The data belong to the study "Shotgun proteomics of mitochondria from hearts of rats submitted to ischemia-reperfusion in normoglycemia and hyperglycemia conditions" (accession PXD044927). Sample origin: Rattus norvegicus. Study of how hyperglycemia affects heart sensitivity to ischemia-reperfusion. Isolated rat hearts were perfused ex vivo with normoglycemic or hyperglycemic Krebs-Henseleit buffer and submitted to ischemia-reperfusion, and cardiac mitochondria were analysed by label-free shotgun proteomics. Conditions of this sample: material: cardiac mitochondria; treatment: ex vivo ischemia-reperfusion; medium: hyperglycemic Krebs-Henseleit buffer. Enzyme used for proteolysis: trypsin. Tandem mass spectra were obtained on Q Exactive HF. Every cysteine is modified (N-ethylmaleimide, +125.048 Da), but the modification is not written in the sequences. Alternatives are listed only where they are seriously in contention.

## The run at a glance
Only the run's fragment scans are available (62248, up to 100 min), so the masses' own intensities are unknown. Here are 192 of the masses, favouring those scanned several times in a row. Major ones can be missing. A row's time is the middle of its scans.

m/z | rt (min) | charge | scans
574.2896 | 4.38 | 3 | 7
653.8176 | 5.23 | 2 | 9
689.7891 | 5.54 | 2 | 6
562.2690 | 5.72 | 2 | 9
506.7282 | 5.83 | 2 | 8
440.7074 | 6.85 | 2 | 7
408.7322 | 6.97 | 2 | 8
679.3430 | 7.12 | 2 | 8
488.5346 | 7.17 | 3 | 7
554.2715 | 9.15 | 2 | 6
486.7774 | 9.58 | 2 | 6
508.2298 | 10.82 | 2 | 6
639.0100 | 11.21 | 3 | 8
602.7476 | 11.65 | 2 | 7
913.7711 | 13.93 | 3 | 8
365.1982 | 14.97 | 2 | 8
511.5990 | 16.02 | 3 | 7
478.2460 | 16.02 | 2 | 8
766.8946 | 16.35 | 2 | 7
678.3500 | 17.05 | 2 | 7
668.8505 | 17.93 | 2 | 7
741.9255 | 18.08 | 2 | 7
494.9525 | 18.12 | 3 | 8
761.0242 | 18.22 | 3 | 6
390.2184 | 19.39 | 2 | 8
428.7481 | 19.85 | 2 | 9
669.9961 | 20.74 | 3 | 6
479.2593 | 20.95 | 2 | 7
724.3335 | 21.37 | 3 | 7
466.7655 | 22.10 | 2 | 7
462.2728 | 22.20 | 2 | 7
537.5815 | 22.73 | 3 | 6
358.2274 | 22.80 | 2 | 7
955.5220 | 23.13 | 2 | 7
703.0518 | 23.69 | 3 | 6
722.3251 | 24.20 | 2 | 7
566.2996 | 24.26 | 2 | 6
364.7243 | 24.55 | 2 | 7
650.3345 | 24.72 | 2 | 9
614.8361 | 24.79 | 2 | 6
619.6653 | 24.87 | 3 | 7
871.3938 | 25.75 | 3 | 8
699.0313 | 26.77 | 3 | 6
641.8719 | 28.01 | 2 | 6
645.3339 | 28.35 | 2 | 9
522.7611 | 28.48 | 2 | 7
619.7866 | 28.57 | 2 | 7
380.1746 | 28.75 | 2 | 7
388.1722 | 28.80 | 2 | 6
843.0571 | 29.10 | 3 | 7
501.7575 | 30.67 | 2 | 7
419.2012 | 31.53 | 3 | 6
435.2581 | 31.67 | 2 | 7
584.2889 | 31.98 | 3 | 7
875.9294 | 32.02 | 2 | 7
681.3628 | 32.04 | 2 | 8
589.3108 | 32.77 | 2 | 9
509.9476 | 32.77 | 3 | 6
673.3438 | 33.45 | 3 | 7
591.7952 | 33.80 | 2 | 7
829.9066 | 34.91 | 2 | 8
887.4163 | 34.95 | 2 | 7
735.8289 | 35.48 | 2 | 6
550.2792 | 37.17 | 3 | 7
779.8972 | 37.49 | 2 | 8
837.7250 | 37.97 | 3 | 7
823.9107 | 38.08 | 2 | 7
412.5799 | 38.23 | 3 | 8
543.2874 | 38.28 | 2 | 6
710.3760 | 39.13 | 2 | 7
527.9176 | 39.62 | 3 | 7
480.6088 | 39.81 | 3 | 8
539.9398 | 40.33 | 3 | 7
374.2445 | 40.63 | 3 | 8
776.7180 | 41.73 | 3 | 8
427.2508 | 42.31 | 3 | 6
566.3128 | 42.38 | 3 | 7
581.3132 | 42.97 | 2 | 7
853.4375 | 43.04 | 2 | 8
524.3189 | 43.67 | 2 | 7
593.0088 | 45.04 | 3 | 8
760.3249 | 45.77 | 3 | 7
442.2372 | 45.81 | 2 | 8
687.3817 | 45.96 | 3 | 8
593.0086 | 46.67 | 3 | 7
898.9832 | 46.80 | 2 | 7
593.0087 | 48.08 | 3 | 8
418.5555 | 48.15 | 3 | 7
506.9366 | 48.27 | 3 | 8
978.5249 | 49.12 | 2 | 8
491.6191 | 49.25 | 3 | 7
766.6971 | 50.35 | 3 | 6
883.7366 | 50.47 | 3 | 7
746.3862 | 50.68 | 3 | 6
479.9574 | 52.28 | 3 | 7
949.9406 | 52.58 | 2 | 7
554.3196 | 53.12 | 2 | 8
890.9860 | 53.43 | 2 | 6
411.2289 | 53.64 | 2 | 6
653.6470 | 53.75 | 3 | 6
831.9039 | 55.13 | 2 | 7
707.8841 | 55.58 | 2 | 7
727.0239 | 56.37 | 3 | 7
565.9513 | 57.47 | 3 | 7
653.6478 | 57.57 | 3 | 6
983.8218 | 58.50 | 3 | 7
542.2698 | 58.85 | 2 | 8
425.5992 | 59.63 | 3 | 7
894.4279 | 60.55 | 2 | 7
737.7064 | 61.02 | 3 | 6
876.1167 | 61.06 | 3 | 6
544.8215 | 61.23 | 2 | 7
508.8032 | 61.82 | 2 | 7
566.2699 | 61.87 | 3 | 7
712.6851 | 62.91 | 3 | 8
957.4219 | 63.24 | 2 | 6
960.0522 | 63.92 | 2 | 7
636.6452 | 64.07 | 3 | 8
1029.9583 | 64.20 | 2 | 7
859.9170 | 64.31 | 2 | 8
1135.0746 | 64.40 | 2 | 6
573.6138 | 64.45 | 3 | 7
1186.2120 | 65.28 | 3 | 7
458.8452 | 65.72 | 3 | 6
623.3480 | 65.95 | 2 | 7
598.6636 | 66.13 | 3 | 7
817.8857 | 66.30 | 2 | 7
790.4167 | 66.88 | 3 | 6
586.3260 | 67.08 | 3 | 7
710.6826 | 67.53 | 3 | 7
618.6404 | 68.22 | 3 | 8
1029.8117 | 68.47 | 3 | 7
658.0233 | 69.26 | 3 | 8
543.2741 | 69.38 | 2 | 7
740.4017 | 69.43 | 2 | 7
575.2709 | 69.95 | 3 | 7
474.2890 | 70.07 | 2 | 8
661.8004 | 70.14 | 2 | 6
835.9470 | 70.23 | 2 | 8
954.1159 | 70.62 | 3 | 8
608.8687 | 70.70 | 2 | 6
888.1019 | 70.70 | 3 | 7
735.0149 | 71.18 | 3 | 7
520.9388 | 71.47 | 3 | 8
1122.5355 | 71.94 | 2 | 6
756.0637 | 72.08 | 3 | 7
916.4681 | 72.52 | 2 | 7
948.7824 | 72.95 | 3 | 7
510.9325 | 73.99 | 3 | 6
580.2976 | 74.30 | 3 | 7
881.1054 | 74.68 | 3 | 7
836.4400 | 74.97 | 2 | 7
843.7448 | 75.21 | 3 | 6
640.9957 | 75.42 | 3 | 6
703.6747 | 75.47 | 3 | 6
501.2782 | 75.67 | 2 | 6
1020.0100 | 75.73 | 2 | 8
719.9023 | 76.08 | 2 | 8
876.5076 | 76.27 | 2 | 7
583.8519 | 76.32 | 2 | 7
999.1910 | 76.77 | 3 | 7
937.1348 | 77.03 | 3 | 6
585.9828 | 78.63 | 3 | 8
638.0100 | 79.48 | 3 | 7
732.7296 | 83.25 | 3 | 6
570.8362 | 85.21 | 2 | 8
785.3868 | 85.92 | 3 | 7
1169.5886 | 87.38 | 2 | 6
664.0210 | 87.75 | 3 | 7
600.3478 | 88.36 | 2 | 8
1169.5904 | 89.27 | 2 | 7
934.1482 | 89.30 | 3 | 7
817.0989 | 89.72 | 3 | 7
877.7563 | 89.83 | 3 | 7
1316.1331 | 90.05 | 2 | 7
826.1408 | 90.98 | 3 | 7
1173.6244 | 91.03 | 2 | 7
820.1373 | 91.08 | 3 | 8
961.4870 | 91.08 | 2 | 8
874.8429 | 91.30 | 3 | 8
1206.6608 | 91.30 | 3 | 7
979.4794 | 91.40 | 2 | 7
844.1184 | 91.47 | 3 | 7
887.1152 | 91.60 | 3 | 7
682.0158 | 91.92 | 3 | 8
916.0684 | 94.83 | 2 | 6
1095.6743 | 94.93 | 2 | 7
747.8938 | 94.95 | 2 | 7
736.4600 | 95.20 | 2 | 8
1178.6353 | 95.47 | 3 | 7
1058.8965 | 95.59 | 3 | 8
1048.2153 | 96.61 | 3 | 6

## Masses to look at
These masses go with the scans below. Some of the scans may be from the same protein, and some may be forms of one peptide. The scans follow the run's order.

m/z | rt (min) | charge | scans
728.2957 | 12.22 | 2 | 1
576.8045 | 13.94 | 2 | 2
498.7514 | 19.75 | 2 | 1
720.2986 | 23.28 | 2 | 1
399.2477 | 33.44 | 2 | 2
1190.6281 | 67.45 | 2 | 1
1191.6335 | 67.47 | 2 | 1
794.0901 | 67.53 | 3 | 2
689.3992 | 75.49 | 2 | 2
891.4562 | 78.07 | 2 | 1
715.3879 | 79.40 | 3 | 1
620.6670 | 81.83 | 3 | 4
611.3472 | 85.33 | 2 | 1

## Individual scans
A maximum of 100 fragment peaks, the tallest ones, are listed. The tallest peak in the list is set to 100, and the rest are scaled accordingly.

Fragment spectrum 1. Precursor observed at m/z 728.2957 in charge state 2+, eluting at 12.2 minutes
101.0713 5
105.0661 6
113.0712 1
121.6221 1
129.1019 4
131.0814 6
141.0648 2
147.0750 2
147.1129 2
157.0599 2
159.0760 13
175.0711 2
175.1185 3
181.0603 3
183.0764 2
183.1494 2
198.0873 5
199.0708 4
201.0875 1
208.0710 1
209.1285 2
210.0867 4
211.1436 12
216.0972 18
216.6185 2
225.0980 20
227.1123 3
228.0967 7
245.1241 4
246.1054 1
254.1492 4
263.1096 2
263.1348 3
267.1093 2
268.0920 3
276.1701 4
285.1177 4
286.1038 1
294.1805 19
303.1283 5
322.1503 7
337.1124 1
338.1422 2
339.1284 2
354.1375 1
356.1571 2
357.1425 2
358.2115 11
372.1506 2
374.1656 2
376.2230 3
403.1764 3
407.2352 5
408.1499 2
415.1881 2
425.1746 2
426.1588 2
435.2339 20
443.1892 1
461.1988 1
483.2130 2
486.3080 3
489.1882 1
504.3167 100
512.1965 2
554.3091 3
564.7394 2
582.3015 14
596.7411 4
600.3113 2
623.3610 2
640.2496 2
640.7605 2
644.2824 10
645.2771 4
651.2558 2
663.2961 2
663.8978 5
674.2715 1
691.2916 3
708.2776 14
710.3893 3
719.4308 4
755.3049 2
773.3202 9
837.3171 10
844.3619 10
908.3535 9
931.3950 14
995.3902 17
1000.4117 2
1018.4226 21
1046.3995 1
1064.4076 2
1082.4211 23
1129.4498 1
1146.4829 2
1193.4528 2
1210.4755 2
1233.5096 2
Top candidate: ASSQSSAEGM[Oxidation]TCR (confident)
Identified fragments: 1082.42 = y9, 1018.42 = y9-CH4SO, 995.39 = y8, 708.28 = y5, 931.40 = y8-CH4SO, 159.08 = b2, 644.28 = y5-CH4SO, 837.32 = y6, 844.36 = y7-CH4SO, 908.35 = y7, 773.32 = y6-CH4SO, 228.10 = b3-H2O, 131.08 = a2, 303.13 = int. SSQ, 101.07 = Imm-Q, 285.12 = int. SSQ-H2O, 596.74 = y10-H2O^2, 175.12 = y1, 403.18 = y2, 1064.41 = y9-H2O, 640.25 = y11-H2O^2, 374.17 = b4, 356.16 = b4-H2O, 1193.45 = y10-NH3, 1233.51 = y11-CH4SO, 1146.48 = y10-CH4SO, 651.26 = y4, 1210.48 = y10, 141.06 = b2-H2O, 357.14 = b4-NH3, 443.19 = b5-H2O, 246.11 = b3, 489.19 = y8-H2O^2, 461.20 = b5

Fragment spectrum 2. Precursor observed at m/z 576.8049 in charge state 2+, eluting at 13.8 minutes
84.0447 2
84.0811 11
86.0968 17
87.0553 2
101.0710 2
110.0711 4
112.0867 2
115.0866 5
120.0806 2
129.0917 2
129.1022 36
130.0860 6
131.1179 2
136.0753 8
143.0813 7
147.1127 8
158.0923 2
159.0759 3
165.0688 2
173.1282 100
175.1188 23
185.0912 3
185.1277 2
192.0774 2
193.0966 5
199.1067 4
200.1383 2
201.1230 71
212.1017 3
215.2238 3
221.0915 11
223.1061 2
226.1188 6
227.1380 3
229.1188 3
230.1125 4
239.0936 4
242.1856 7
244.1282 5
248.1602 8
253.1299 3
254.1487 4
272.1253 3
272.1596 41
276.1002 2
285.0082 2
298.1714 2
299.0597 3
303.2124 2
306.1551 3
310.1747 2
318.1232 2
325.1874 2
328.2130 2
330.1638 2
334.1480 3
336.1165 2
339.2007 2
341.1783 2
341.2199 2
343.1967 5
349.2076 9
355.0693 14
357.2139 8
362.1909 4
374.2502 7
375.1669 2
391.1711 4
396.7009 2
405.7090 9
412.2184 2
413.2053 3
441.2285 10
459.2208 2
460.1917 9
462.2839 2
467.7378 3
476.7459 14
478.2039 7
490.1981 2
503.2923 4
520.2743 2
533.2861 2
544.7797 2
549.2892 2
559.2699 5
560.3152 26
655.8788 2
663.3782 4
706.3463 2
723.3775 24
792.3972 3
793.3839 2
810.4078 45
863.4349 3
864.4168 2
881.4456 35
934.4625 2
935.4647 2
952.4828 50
Top candidate: SLAASYGEAKR (confident)
Identified fragments: 173.13 = a2, 201.12 = b2, 952.48 = y9, 810.41 = y7, 272.16 = b3, 881.45 = y8, 560.32 = y5, 723.38 = y6, 175.12 = y1, 86.10 = Imm-L/I, 476.75 = y9^2, 84.08 = Imm-K-NH3, 221.09 = int. YG, 441.23 = y8^2, 405.71 = y7^2, 136.08 = Imm-Y, 374.25 = y3, 143.08 = int. AA, 193.10 = int. YG-CO, 343.20 = b4, 115.09 = int. AA-CO, 254.15 = b3-H2O, 230.11 = int. AAS, 362.19 = y6^2, 503.29 = y4, 863.43 = y8-H2O, 467.74 = y9-H2O^2, 159.08 = int. AS, 212.10 = int. AAS-H2O, 792.40 = y7-H2O, 412.22 = b5-H2O, 185.13 = int. LA, 864.42 = y8-NH3, 793.38 = y7-NH3, 84.04 = Imm-E-H2O, 533.29 = y10^2, 158.09 = y1-NH3, 396.70 = y7-H2O^2, 200.14 = int. AK, 303.21 = y2, 325.19 = b4-H2O, 935.46 = y9-NH3, 706.35 = y6-NH3, 112.09 = Imm-R-NH3

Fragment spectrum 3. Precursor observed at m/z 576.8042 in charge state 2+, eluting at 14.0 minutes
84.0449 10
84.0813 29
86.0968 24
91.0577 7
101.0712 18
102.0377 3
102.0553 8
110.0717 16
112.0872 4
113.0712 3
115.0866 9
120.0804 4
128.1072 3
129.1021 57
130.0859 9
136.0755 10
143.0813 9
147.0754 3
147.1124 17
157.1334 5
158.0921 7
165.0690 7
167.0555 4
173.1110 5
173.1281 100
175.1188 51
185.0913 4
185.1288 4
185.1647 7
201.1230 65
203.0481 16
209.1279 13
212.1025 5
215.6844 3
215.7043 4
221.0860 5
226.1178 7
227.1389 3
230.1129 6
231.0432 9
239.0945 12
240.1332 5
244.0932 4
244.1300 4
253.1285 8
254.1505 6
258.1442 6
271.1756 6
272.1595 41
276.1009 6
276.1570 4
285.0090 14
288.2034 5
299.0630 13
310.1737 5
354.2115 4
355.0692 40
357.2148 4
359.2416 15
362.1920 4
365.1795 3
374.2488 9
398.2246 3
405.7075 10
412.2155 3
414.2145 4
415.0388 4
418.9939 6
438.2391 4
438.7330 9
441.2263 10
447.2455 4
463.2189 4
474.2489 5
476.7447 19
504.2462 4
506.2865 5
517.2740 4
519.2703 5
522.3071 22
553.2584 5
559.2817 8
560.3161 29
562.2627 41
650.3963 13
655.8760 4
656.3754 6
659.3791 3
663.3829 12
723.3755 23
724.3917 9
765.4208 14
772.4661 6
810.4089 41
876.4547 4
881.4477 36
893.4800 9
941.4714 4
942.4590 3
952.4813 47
Same precursor as scan 2 and at about the same time. The peaks in common include scan 2's y6, y6^2, y7, y7^2, y8, y8^2, y9 and y9^2.
Top candidate: SLAASYGEAKR (confident)
Identified fragments: 173.13 = a2, 201.12 = b2, 175.12 = y1, 952.48 = y9, 272.16 = b3, 810.41 = y7, 881.45 = y8, 84.08 = Imm-K-NH3, 560.32 = y5, 86.10 = Imm-L/I, 723.38 = y6, 476.74 = y9^2, 136.08 = Imm-Y, 441.23 = y8^2, 405.71 = y7^2, 84.04 = Imm-E-H2O, 143.08 = int. AA, 374.25 = y3, 115.09 = int. AA-CO, 102.06 = Imm-E, 158.09 = y1-NH3, 254.15 = b3-H2O, 230.11 = int. AAS, 157.13 = int. LA-CO, 212.10 = int. AAS-H2O, 112.09 = Imm-R-NH3, 185.13 = int. LA, 362.19 = y6^2, 412.22 = b5-H2O

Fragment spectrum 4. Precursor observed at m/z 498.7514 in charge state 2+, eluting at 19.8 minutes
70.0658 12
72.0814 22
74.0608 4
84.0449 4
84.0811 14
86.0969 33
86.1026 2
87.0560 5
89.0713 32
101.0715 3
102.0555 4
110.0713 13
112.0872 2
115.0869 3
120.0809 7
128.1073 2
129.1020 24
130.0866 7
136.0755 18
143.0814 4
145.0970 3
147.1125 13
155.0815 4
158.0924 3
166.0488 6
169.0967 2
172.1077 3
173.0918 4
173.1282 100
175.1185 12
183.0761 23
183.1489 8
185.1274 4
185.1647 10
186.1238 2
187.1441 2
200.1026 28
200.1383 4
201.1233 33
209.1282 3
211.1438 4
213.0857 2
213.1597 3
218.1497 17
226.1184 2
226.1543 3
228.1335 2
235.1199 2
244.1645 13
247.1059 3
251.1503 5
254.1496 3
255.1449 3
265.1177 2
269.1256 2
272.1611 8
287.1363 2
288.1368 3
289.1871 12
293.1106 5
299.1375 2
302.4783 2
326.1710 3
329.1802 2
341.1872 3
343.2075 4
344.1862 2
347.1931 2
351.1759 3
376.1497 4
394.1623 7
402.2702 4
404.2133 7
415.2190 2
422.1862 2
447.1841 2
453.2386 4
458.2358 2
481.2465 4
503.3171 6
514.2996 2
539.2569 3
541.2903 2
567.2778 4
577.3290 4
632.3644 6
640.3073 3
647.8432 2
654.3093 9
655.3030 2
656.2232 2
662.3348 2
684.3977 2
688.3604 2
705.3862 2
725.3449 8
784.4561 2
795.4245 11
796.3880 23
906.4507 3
Against scan 3, this peptide measures about 156.11 Da lighter. Shared peaks include scan 3's b2 and b3. Shifted by that mass: that scan's y3 to 218.15 (y2 here), y5 to 404.21 (y4 here), y6 to 567.28 (y5 here), y7 to 654.31 (y6 here), y8 to 725.34 (y7 here).
Top candidate: SLAASYGEAK (confident)
Identified fragments: 173.13 = a2, 201.12 = b2, 86.10 = Imm-L/I, 129.10 = y1-H2O, 796.39 = y8, 136.08 = Imm-Y, 218.15 = y2, 84.08 = Imm-K-NH3, 147.11 = y1, 244.16 = a3, 654.31 = y6, 272.16 = b3, 725.34 = y7, 404.21 = y4, 130.09 = y1-NH3, 84.04 = Imm-E-H2O, 567.28 = y5, 102.06 = Imm-E, 143.08 = int. AA, 200.14 = y2-H2O, 185.13 = int. LA, 254.15 = b3-H2O, 115.09 = int. AA-CO, 347.19 = y3, 329.18 = y3-H2O
Probably co-isolated: AQYETIAAK/2 at m/z 497.76, with 200.10 = b2, 289.19 = y3, 402.27 = y4, 503.32 = y5, 632.36 = y6, 795.42 = y7

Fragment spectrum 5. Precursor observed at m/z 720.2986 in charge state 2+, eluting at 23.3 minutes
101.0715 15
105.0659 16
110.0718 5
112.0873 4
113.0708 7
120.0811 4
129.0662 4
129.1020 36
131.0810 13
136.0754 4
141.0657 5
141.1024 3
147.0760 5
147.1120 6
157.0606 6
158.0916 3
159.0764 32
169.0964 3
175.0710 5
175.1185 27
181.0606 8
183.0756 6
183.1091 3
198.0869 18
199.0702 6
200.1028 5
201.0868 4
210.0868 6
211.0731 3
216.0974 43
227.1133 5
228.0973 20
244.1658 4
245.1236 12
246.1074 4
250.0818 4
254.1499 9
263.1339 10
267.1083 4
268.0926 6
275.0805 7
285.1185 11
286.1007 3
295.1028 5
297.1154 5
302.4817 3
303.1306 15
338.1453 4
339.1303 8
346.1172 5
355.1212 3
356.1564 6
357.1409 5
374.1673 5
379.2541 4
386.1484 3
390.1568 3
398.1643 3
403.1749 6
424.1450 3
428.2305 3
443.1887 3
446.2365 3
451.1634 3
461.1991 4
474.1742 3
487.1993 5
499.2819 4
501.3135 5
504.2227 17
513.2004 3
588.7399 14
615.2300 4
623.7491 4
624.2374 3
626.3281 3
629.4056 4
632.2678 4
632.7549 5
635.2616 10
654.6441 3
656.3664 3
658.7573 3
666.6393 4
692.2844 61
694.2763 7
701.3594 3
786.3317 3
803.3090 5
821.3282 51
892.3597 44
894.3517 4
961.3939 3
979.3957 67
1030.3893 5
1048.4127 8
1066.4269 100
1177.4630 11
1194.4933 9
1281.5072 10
Against scan 1, the neutral mass is about 15.99 Da lighter. Shared peaks include scan 1's b2, b3, b4, b5, y1 and y2. Shifted by that mass: scan 1's y4 to 635.26, y5 to 692.28, y6 to 821.33, y7 to 892.36, y8 to 979.40.
Top candidate: ASSQSSAEGMTCR (confident)
Identified fragments: 1066.43 = y9, 979.40 = y8, 692.28 = y5, 821.33 = y6, 892.36 = y7, 216.10 = int. SQ, 159.08 = b2, 175.12 = y1, 228.10 = b3-H2O, 198.09 = int. SQ-H2O, 504.22 = y3, 303.13 = int. SSQ, 101.07 = Imm-Q, 588.74 = y10-H2O^2, 131.08 = a2, 1177.46 = y10-NH3, 285.12 = int. SSQ-H2O, 1281.51 = y11, 635.26 = y4, 1194.49 = y10, 1048.41 = y9-H2O, 183.08 = int. AE-H2O, 403.17 = y2, 157.06 = int. SS-H2O, 356.16 = b4-H2O, 487.20 = y3-NH3, 175.07 = int. SS, 803.31 = y6-H2O, 374.17 = b4, 357.14 = b4-NH3, 141.07 = b2-H2O, 632.75 = y11-NH3^2, 147.08 = int. SS-CO, 461.20 = b5, 201.09 = int. AE, 112.09 = Imm-R-NH3, 246.11 = b3, 158.09 = y1-NH3, 443.19 = b5-H2O, 386.15 = y2-NH3, 961.39 = y8-H2O

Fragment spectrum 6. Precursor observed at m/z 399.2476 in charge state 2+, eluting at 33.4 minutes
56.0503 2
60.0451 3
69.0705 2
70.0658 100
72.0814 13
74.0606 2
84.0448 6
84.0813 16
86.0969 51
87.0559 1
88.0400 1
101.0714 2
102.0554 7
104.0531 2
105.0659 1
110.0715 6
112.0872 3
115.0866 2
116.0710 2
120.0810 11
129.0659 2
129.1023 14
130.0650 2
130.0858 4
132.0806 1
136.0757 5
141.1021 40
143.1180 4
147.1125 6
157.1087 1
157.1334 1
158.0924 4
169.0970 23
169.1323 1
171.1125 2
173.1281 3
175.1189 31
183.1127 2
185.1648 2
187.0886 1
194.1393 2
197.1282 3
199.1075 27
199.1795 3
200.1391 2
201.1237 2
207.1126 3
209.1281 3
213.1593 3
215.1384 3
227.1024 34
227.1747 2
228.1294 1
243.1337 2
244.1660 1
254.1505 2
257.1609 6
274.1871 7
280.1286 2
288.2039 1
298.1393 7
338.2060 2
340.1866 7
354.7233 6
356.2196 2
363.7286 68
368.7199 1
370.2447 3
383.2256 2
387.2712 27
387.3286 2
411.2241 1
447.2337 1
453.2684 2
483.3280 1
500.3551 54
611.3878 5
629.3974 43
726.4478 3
Top candidate: APEILVR (confident)
Identified fragments: 70.07 = Imm-P, 363.73 = y6^2, 500.36 = y4, 86.10 = Imm-L/I, 629.40 = y5, 141.10 = a2, 227.10 = int. PE, 175.12 = y1, 199.11 = int. PE-CO, 387.27 = y3, 169.10 = b2, 72.08 = Imm-V, 102.06 = Imm-E, 298.14 = b3, 274.19 = y2, 340.19 = int. PEI, 354.72 = y6-H2O^2, 257.16 = y2-NH3, 84.04 = Imm-E-H2O, 611.39 = y5-H2O, 158.09 = y1-NH3, 726.45 = y6, 215.14 = int. EI-CO, 199.18 = int. IL-CO, 213.16 = int. LV, 370.24 = y3-NH3, 112.09 = Imm-R-NH3, 243.13 = int. EI, 453.27 = int. PEIL, 185.16 = int. LV-CO, 227.17 = int. IL, 338.21 = int. EIL-H2O, 383.23 = a4, 280.13 = b3-H2O, 356.22 = int. EIL, 157.11 = y1-H2O, 483.33 = y4-NH3, 411.22 = b4

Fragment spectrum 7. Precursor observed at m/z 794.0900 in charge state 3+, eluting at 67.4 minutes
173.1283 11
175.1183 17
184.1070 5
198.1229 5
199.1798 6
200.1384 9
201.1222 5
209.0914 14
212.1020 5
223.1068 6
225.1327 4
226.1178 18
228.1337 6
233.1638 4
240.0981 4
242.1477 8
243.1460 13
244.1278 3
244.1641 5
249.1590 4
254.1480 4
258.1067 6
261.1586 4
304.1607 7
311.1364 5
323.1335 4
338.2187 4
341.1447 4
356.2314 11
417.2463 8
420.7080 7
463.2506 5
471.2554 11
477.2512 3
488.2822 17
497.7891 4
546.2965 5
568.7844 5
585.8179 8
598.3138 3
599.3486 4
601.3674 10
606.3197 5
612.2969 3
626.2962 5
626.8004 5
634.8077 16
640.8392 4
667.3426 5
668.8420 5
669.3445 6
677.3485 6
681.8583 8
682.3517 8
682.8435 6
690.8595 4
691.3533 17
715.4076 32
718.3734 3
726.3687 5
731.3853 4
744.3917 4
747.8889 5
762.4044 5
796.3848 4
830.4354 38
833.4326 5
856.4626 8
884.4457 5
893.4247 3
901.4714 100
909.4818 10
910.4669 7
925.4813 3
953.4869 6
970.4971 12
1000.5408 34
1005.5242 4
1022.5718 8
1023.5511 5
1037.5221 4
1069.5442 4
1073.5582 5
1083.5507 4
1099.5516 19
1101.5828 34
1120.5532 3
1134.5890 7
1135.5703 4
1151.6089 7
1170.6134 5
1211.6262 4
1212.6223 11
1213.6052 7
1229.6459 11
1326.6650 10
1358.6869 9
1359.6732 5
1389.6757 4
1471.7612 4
Top candidate: NKLDKYFLEQTVADNLALER (confident)
Identified fragments: 901.47 = y8, 830.44 = y7, 1000.54 = y9, 1101.58 = y10, 715.41 = y6, 226.12 = b2-NH3, 175.12 = y1, 488.28 = y4, 243.15 = b2, 1229.65 = y11, 1212.62 = y11-NH3, 356.23 = b3, 471.26 = b4, 173.13 = int. TV-CO, 909.48 = b7, 601.37 = y5, 200.14 = int. NL-CO, 1358.69 = y12, 417.25 = y3, 682.35 = b11-NH3^2, 1022.57 = b8, 681.86 = b11-H2O^2, 304.16 = y2, 1134.59 = b9-NH3, 1151.61 = b9, 228.13 = int. NL, 258.11 = int. EQ, 884.45 = y8-NH3, 762.40 = b6, 606.32 = y11-H2O^2, 201.12 = int. TV, 833.43 = b14^2, 311.14 = int. YF, 690.86 = b11^2, 233.16 = int. FL-CO, 261.16 = int. FL, 1471.76 = y13, 731.39 = b12-H2O^2, 338.22 = b3-H2O, 240.10 = int. EQ-H2O, 225.13 = b2-H2O, 599.35 = b5, 1211.63 = y11-H2O, 244.13 = int. DK

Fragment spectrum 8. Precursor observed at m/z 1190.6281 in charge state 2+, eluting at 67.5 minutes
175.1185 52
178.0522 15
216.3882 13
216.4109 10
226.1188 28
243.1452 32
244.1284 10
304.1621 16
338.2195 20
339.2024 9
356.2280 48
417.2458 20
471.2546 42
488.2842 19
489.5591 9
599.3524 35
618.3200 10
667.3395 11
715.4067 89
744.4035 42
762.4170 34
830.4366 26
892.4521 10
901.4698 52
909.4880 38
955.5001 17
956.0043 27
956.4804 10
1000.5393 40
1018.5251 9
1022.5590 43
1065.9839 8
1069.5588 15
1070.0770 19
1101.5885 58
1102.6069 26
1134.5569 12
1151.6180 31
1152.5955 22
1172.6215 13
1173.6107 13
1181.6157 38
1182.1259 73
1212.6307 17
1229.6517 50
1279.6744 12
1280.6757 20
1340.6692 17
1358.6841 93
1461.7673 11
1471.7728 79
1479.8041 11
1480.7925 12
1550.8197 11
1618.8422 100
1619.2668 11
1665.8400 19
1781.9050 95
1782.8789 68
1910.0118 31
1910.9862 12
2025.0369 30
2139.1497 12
The same neutral mass as scan 7, at another charge and at about the same time. Recurring here: that scan's y6, y7, y8, y9, y10, y11, y12 and y13.
Top candidate: NKLDKYFLEQTVADNLALER (confident)
Identified fragments: 1618.84 = y14, 1781.91 = y15, 1358.68 = y12, 715.41 = y6, 1471.77 = y13, 1182.13 = parent-NH3^2, 1101.59 = y10, 901.47 = y8, 175.12 = y1, 1229.65 = y11, 356.23 = b3, 1022.56 = b8, 471.25 = b4, 744.40 = b6-H2O, 1000.54 = y9, 909.49 = b7, 1181.62 = parent-H2O^2, 599.35 = b5, 762.42 = b6, 243.15 = b2, 1151.62 = b9, 1910.01 = y16, 2025.04 = y17, 226.12 = b2-NH3, 956.00 = y16^2 isotope, 830.44 = y7, 338.22 = b3-H2O, 417.25 = y3, 488.28 = y4, 1665.84 = b14, 955.50 = y16^2, 1340.67 = y12-H2O, 1212.63 = y11-NH3, 304.16 = y2, 1069.56 = y18^2, 1279.67 = b10, 1550.82 = b13, 1479.80 = b12, 1461.77 = b12-H2O, 892.45 = b7-NH3, 244.13 = int. DK, 339.20 = b3-NH3

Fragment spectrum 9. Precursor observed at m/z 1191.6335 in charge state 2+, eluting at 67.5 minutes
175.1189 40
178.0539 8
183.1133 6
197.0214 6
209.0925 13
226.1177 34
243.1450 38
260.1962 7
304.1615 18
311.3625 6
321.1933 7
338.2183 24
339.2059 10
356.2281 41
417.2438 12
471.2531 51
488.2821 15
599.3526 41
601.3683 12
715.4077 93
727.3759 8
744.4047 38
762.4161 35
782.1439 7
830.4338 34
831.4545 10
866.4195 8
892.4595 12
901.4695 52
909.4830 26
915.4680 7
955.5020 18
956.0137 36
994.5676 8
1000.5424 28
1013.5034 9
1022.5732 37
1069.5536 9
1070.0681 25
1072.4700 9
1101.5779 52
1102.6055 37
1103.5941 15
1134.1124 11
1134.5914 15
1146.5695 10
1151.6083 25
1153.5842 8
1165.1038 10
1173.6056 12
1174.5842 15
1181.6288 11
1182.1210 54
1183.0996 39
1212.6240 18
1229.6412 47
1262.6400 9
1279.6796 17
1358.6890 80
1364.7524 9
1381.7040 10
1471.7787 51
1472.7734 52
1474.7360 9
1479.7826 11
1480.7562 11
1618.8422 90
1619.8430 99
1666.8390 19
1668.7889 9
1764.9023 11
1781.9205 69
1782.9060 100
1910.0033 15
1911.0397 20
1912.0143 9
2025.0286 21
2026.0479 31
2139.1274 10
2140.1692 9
Top candidate: NKLDKYFLEQTVADNLALER isolated at M+2 (confident)
Identified fragments: 1619.84 = y14 isotope, 715.41 = y6, 1618.84 = y14, 1358.69 = y12, 1781.92 = y15, 1182.12 = parent-NH3^2, 1101.58 = y10, 1472.77 = y13 isotope, 901.47 = y8, 1471.78 = y13, 471.25 = b4, 1229.64 = y11, 599.35 = b5, 356.23 = b3, 175.12 = y1, 744.40 = b6-H2O, 243.15 = b2, 1022.57 = b8, 762.42 = b6, 226.12 = b2-NH3, 830.43 = y7, 2026.05 = y17 isotope, 1000.54 = y9, 909.48 = b7, 1151.61 = b9, 338.22 = b3-H2O, 2025.03 = y17, 1212.62 = y11-NH3, 304.16 = y2, 955.50 = y16^2, 1279.68 = b10, 488.28 = y4, 1910.00 = y16, 1134.59 = b9-NH3, 601.37 = y5, 892.46 = b7-NH3, 417.24 = y3, 1764.90 = y15-NH3, 1181.63 = parent-H2O^2, 1479.78 = b12, 339.21 = b3-NH3, 1069.55 = y18^2, 1262.64 = b10-NH3, 727.38 = y13-H2O^2, 994.57 = a8

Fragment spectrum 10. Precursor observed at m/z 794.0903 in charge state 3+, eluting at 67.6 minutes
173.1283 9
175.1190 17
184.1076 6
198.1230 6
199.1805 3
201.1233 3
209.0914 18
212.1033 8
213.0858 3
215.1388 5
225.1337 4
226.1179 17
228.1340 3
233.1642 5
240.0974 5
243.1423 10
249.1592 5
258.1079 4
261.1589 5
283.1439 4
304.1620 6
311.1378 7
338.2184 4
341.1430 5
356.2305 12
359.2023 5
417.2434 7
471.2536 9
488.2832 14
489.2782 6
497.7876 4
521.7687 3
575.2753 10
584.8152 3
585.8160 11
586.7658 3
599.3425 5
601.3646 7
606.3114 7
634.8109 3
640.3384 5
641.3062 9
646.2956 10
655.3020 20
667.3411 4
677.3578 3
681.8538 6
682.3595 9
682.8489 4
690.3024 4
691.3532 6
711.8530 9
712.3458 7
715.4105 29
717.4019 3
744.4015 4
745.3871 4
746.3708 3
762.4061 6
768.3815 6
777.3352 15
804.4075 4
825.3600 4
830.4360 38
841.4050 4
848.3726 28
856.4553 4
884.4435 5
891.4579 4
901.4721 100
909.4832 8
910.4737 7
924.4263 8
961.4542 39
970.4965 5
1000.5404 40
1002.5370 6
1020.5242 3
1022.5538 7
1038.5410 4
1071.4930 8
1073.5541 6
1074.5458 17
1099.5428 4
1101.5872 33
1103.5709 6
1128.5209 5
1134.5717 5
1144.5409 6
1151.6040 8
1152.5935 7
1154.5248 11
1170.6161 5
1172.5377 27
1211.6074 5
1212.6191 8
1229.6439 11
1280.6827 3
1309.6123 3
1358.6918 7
The same precursor as scan 7 and at about the same time. Shared peaks include that scan's y5, y6, y7, y8, y9, y10, y11 and y12.
Top candidate: NKLDKYFLEQTVADNLALER (confident)
Identified fragments: 901.47 = y8, 1000.54 = y9, 830.44 = y7, 1101.59 = y10, 715.41 = y6, 226.12 = b2-NH3, 175.12 = y1, 488.28 = y4, 356.23 = b3, 1229.64 = y11, 243.14 = b2, 173.13 = int. TV-CO, 471.25 = b4, 682.36 = b11-NH3^2, 909.48 = b7, 1151.60 = b9, 1212.62 = y11-NH3, 311.14 = int. YF, 1358.69 = y12, 601.36 = y5, 417.24 = y3, 1022.55 = b8, 606.31 = y11-H2O^2, 681.85 = b11-H2O^2, 762.41 = b6, 1103.57 = b19^2, 304.16 = y2, 261.16 = int. FL, 640.34 = b10^2, 884.44 = y8-NH3, 599.34 = b5, 1134.57 = b9-NH3, 240.10 = int. EQ-H2O, 233.16 = int. FL-CO, 258.11 = int. EQ, 891.46 = y15^2, 225.13 = b2-H2O, 744.40 = b6-H2O, 745.39 = b6-NH3, 283.14 = int. YF-CO, 338.22 = b3-H2O, 201.12 = int. TV, 228.13 = int. NL
Probably co-isolated: CEDRPVVFTHLLASDSESPR/3 at m/z 795.05, with 359.20 = y3, 575.28 = y5, 690.30 = y6, 777.34 = y7, 825.36 = b6, 848.37 = y8, 924.43 = b7, 961.45 = y9, 1071.49 = b8, 1074.55 = y10, 1172.54 = b9, 1211.61 = y11

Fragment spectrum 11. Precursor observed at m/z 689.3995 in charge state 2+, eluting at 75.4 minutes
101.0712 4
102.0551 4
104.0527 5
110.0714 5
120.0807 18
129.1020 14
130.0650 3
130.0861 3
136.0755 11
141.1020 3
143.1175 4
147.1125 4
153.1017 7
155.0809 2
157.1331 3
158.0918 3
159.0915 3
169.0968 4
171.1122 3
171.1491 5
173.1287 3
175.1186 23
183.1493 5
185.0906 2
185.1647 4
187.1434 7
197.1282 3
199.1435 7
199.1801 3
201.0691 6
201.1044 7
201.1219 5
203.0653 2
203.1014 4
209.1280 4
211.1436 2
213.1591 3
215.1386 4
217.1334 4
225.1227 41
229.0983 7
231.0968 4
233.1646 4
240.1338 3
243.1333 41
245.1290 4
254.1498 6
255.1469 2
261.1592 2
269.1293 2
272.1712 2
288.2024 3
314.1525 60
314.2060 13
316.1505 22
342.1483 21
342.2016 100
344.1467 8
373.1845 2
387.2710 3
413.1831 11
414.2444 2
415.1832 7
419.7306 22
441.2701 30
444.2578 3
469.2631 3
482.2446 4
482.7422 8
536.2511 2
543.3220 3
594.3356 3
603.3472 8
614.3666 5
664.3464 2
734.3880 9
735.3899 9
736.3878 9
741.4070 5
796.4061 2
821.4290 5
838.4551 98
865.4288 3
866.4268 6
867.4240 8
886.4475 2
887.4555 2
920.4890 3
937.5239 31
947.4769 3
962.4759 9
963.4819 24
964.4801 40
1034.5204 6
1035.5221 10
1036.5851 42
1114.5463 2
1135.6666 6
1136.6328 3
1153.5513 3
Top candidate: [Acetyl]-SLVVVPFYQKR (confident)
Identified fragments: 342.20 = b3, 838.46 = y6, 1036.59 = y8, 243.13 = b2, 225.12 = b2-H2O, 937.52 = y7, 441.27 = b4, 175.12 = y1, 419.73 = y6^2, 120.08 = Imm-F, 314.21 = a3, 136.08 = Imm-Y, 199.14 = int. VV, 1135.67 = y9, 171.15 = int. VV-CO, 821.43 = y6-NH3, 741.41 = y5, 245.13 = int. PF, 215.14 = a2, 102.06 = a1, 101.07 = Imm-Q, 185.16 = int. LV-CO, 217.13 = int. PF-CO, 197.13 = int. VP, 594.34 = y4, 469.26 = y7^2, 213.16 = int. LV, 920.49 = y7-NH3, 158.09 = y1-NH3, 664.35 = int. PFYQK, 536.25 = int. PFYQ, 414.24 = y3-NH3
Probably co-isolated: CLAPMMSEVIR/2 at m/z 687.83, with 288.20 = y2, 342.15 = b2, 387.27 = y3, 413.18 = b3, 603.35 = y5, 734.39 = y6, 865.43 = y7, 962.48 = y8

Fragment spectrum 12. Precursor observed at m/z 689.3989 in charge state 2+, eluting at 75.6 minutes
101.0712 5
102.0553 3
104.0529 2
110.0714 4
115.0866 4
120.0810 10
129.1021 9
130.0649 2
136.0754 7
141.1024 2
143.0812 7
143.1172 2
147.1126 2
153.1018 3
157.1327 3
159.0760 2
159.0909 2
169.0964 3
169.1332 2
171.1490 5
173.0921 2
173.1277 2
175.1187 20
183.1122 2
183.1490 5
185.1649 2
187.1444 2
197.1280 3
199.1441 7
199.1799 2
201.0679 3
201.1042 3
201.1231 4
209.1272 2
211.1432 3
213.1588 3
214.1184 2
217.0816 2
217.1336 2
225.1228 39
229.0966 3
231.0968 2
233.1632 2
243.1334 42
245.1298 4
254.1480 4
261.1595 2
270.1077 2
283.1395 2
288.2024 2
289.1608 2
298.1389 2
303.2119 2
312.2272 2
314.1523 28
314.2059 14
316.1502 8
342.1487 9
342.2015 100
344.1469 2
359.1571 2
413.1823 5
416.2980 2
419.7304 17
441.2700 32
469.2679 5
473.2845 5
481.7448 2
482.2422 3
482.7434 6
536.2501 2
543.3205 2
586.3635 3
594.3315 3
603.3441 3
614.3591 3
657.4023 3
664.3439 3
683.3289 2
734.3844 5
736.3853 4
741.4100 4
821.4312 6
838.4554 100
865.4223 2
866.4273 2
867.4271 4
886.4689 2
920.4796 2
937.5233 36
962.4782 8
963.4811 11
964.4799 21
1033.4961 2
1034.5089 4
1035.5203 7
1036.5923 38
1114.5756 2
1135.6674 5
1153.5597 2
The same precursor as scan 11 and at about the same time. Shared peaks include scan 11's y4, y5, y6, y6^2, y7, y7^2, y8 and y9.
Top candidate: [Acetyl]-SLVVVPFYQKR (confident)
Identified fragments: 838.46 = y6, 342.20 = b3, 243.13 = b2, 225.12 = b2-H2O, 1036.59 = y8, 937.52 = y7, 441.27 = b4, 175.12 = y1, 419.73 = y6^2, 314.21 = a3, 120.08 = Imm-F, 136.08 = Imm-Y, 199.14 = int. VV, 821.43 = y6-NH3, 469.27 = y7^2, 101.07 = Imm-Q, 1135.67 = y9, 171.15 = int. VV-CO, 245.13 = int. PF, 741.41 = y5, 197.13 = int. VP, 664.34 = int. PFYQK, 213.16 = int. LV, 102.06 = a1, 594.33 = y4, 536.25 = int. PFYQ, 217.13 = int. PF-CO, 185.16 = int. LV-CO, 312.23 = int. LVV, 303.21 = y2, 169.13 = int. VP-CO
Probably co-isolated: CLAPMMSEVIR/2 at m/z 687.83, with 288.20 = y2, 342.15 = b2, 413.18 = b3, 603.34 = y5, 734.38 = y6, 865.42 = y7, 962.48 = y8

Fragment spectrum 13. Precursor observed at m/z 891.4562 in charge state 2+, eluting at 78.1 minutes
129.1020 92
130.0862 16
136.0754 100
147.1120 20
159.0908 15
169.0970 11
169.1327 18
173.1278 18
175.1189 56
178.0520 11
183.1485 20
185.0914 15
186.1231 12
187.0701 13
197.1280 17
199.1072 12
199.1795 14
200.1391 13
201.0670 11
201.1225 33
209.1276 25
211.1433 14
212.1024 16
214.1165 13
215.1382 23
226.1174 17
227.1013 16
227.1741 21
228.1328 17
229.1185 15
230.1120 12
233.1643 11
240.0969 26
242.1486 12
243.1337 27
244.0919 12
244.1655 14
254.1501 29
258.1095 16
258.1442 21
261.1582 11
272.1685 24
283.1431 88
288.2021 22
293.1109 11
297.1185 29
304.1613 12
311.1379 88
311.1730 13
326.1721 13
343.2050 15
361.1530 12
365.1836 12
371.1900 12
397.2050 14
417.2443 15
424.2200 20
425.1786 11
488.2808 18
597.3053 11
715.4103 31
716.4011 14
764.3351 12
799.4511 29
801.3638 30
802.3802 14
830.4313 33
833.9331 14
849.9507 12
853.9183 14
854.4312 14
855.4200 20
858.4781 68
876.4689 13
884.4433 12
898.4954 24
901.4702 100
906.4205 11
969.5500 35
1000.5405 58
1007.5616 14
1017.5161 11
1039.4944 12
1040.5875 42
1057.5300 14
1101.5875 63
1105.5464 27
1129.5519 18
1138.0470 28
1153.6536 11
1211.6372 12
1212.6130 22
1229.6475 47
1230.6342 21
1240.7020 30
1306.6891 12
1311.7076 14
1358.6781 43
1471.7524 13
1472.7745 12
Compared with scan 8, this peptide measures about 598.34 Da lighter. Shared peaks include scan 8's y6, y7, y8, y9, y10, y11, y12 and y13. Moved by the same mass: that scan's b7 to 311.14 (b2 here), b8 to 424.22 (b3 here).
Top candidate: YFLEQTVADNLALER (confident)
Identified fragments: 136.08 = Imm-Y, 901.47 = y8, 283.14 = a2, 311.14 = b2, 1101.59 = y10, 1000.54 = y9, 175.12 = y1, 1229.65 = y11, 1358.68 = y12, 830.43 = y7, 715.41 = y6, 1212.61 = y11-NH3, 424.22 = b3, 488.28 = y4, 417.24 = y3, 1471.75 = y13, 884.44 = y8-NH3, 1211.64 = y11-H2O, 304.16 = y2, 371.19 = int. LEQ
Probably co-isolated: DLDQASLAAVSQQLAPR/2 at m/z 891.97, with 229.12 = b2, 272.17 = y2, 343.21 = y3, 969.55 = y9, 1040.59 = y10, 1240.70 = y12

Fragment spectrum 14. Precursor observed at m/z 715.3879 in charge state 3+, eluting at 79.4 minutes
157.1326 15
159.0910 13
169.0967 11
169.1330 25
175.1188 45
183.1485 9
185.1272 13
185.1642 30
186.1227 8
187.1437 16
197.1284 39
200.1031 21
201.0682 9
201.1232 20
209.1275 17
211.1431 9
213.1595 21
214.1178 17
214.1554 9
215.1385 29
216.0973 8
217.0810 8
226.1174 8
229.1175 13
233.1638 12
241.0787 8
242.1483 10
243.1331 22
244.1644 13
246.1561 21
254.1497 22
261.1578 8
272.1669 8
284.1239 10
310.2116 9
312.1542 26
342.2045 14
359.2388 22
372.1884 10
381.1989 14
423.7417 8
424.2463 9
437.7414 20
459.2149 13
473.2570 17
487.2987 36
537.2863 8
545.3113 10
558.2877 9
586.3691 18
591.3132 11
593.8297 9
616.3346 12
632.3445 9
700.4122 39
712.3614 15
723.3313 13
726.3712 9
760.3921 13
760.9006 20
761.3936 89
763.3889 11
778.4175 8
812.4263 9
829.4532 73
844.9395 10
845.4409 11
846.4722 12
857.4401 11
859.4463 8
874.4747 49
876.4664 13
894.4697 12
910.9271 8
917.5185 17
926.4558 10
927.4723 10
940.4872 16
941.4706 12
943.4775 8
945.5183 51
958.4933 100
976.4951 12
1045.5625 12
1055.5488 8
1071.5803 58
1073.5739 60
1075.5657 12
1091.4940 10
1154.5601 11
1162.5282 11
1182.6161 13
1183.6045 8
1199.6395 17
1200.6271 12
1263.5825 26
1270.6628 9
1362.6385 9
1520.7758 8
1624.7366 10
Top candidate: QRFLSELAQLEENVQLAR (confident)
Identified fragments: 958.49 = y8, 761.39 = b6, 829.45 = y7, 1073.57 = b9, 1071.58 = y9, 945.52 = b8, 874.47 = b7, 175.12 = y1, 700.41 = y6, 487.30 = y4, 215.14 = int. EL-CO, 243.13 = int. EL, 359.24 = y3, 246.16 = y2, 200.10 = int. AQ, 437.74 = b7^2, 201.12 = int. LS, 586.37 = y5, 214.12 = int. NV, 1199.64 = y10, 917.52 = a8, 473.26 = b8^2, 940.49 = y8-H2O, 157.13 = int. LA-CO, 381.20 = b6^2, 1182.62 = y10-NH3, 185.13 = int. LA, 941.47 = y8-NH3, 233.16 = int. FL-CO, 591.31 = y10-H2O^2, 857.44 = b7-NH3, 545.31 = b4, 372.19 = b6-H2O^2, 242.15 = int. QL, 1270.66 = y11, 593.83 = b10^2, 632.34 = b5, 812.43 = y7-NH3, 214.16 = int. QL-CO, 1055.55 = b9-H2O, 537.29 = b9^2, 217.08 = int. SE, 186.12 = int. NV-CO, 261.16 = int. FL

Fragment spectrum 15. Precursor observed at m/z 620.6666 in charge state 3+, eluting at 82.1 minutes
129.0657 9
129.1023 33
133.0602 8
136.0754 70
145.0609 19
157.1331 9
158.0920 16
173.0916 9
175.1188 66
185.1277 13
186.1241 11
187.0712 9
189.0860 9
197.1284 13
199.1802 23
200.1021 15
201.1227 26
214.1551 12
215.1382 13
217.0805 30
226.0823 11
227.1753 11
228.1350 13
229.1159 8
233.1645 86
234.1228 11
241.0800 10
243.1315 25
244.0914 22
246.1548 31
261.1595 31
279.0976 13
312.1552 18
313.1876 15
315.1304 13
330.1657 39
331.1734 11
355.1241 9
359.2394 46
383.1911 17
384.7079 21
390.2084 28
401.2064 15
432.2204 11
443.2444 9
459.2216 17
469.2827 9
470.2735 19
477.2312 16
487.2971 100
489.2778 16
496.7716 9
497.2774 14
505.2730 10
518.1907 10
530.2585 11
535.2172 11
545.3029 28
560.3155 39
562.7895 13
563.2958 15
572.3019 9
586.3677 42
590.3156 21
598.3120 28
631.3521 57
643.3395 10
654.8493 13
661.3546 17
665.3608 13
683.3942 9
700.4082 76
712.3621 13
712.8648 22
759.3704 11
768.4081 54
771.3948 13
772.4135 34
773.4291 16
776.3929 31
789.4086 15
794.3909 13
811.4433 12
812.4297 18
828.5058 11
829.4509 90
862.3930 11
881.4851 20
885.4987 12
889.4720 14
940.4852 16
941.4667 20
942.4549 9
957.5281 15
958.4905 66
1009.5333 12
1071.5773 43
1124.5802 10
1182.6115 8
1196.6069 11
Relative to scan 14, this peptide measures about 284.16 Da lighter. The peaks in common include that scan's y2, y3, y4, y5, y6, y7, y8 and y9. Shifted by that mass: scan 14's b6 to 477.23 (b4 here), b7 to 590.32 (b5 here), b8 to 661.35 (b6 here), b9 to 789.41 (b7 here).
Top candidate: FLSELAQLEENVQLAR (confident)
Identified fragments: 487.30 = y4, 829.45 = y7, 233.16 = a2, 700.41 = y6, 958.49 = y8, 175.12 = y1, 359.24 = y3, 1071.58 = y9, 586.37 = y5, 330.17 = int. LSE, 246.15 = y2, 261.16 = b2, 217.08 = int. SE, 201.12 = int. LS, 243.13 = int. EL, 244.09 = int. EN, 590.32 = b5, 941.47 = y8-NH3, 470.27 = y4-NH3, 812.43 = y7-NH3, 312.16 = int. LSE-H2O, 661.35 = b6, 459.22 = b4-H2O, 940.49 = y8-H2O, 158.09 = y1-NH3, 477.23 = b4, 789.41 = b7, 200.10 = int. AQ, 313.19 = int. LAQ, 185.13 = int. LA, 771.39 = b7-H2O, 228.14 = int. VQ, 215.14 = int. EL-CO, 811.44 = y7-H2O, 226.08 = int. EN-H2O, 643.34 = b6-H2O, 157.13 = int. LA-CO, 572.30 = b5-H2O, 189.09 = int. SE-CO, 1182.61 = y10-NH3

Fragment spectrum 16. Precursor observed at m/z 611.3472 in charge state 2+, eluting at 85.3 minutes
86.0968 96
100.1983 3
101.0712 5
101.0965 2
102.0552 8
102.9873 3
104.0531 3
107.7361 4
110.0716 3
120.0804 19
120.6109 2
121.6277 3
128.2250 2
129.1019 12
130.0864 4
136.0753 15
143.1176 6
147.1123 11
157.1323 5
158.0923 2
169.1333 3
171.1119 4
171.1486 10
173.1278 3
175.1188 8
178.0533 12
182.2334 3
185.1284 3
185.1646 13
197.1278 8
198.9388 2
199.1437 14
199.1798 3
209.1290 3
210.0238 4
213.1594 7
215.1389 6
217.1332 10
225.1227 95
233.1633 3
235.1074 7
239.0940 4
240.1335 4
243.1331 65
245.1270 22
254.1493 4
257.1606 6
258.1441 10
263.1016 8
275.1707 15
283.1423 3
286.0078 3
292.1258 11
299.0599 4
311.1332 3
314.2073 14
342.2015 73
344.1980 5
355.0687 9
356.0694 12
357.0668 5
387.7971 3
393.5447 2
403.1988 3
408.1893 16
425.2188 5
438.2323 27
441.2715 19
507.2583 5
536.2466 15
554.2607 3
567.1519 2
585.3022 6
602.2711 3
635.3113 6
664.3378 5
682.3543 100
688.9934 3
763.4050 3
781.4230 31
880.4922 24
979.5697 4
Against scan 12, this peptide measures about 156.10 Da lighter. The peaks in common include that scan's b2, b3 and b4. Shifted by that mass: that scan's y2 to 147.11 (y1 here), y4 to 438.23 (y3 here), y5 to 585.30 (y4 here), y6 to 682.35 (y5 here), y7 to 781.42 (y6 here).
Top candidate: [Acetyl]-SLVVVPFYQK (confident)
Identified fragments: 682.35 = y5, 86.10 = Imm-L/I, 225.12 = b2-H2O, 342.20 = b3, 243.13 = b2, 781.42 = y6, 438.23 = y3, 880.49 = y7, 245.13 = int. PF, 120.08 = Imm-F, 441.27 = b4, 408.19 = int. PFY, 136.08 = Imm-Y, 536.25 = int. PFYQ, 275.17 = y2, 199.14 = int. VV, 314.21 = a3, 185.16 = int. LV-CO, 129.10 = y1-H2O, 147.11 = y1, 292.13 = int. YQ, 217.13 = int. PF-CO, 258.14 = y2-NH3, 171.15 = int. VV-CO, 197.13 = int. VP, 102.06 = a1, 213.16 = int. LV, 257.16 = y2-H2O, 215.14 = a2, 585.30 = y4, 344.20 = int. VPF, 101.07 = Imm-Q, 507.26 = int. VPFY, 130.09 = y1-NH3, 169.13 = int. VP-CO

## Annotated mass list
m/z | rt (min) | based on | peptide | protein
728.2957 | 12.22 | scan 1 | ASSQSSAEGM[Oxidation]TCR | Myom2
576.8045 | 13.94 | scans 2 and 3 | SLAASYGEAKR | Myom2
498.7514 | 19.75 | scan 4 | SLAASYGEAK | Myom2
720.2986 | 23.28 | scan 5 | ASSQSSAEGMTCR | Myom2
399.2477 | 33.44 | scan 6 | APEILVR | Myom2
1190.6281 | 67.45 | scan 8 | NKLDKYFLEQTVADNLALER | Myom2
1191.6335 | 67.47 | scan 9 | NKLDKYFLEQTVADNLALER isolated at M+2 | Myom2
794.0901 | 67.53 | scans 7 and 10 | NKLDKYFLEQTVADNLALER | Myom2
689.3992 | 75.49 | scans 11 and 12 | [Acetyl]-SLVVVPFYQKR | Myom2
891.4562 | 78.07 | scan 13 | YFLEQTVADNLALER | Myom2
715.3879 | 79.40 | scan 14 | QRFLSELAQLEENVQLAR | Myom2
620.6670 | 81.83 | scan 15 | FLSELAQLEENVQLAR | Myom2
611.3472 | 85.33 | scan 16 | [Acetyl]-SLVVVPFYQK | Myom2

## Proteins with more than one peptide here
- Scans 1, 2, 3, 4, 5, 6, 7, 8, 9, 10, 11, 12, 13, 14, 15 and 16: 10 peptides of Myomesin 2 (Myom2, A0A8I6AC90). These scans cover residues 61-71, 116-128, 150-178, 183-202 and 212-218 of its 1523 residues.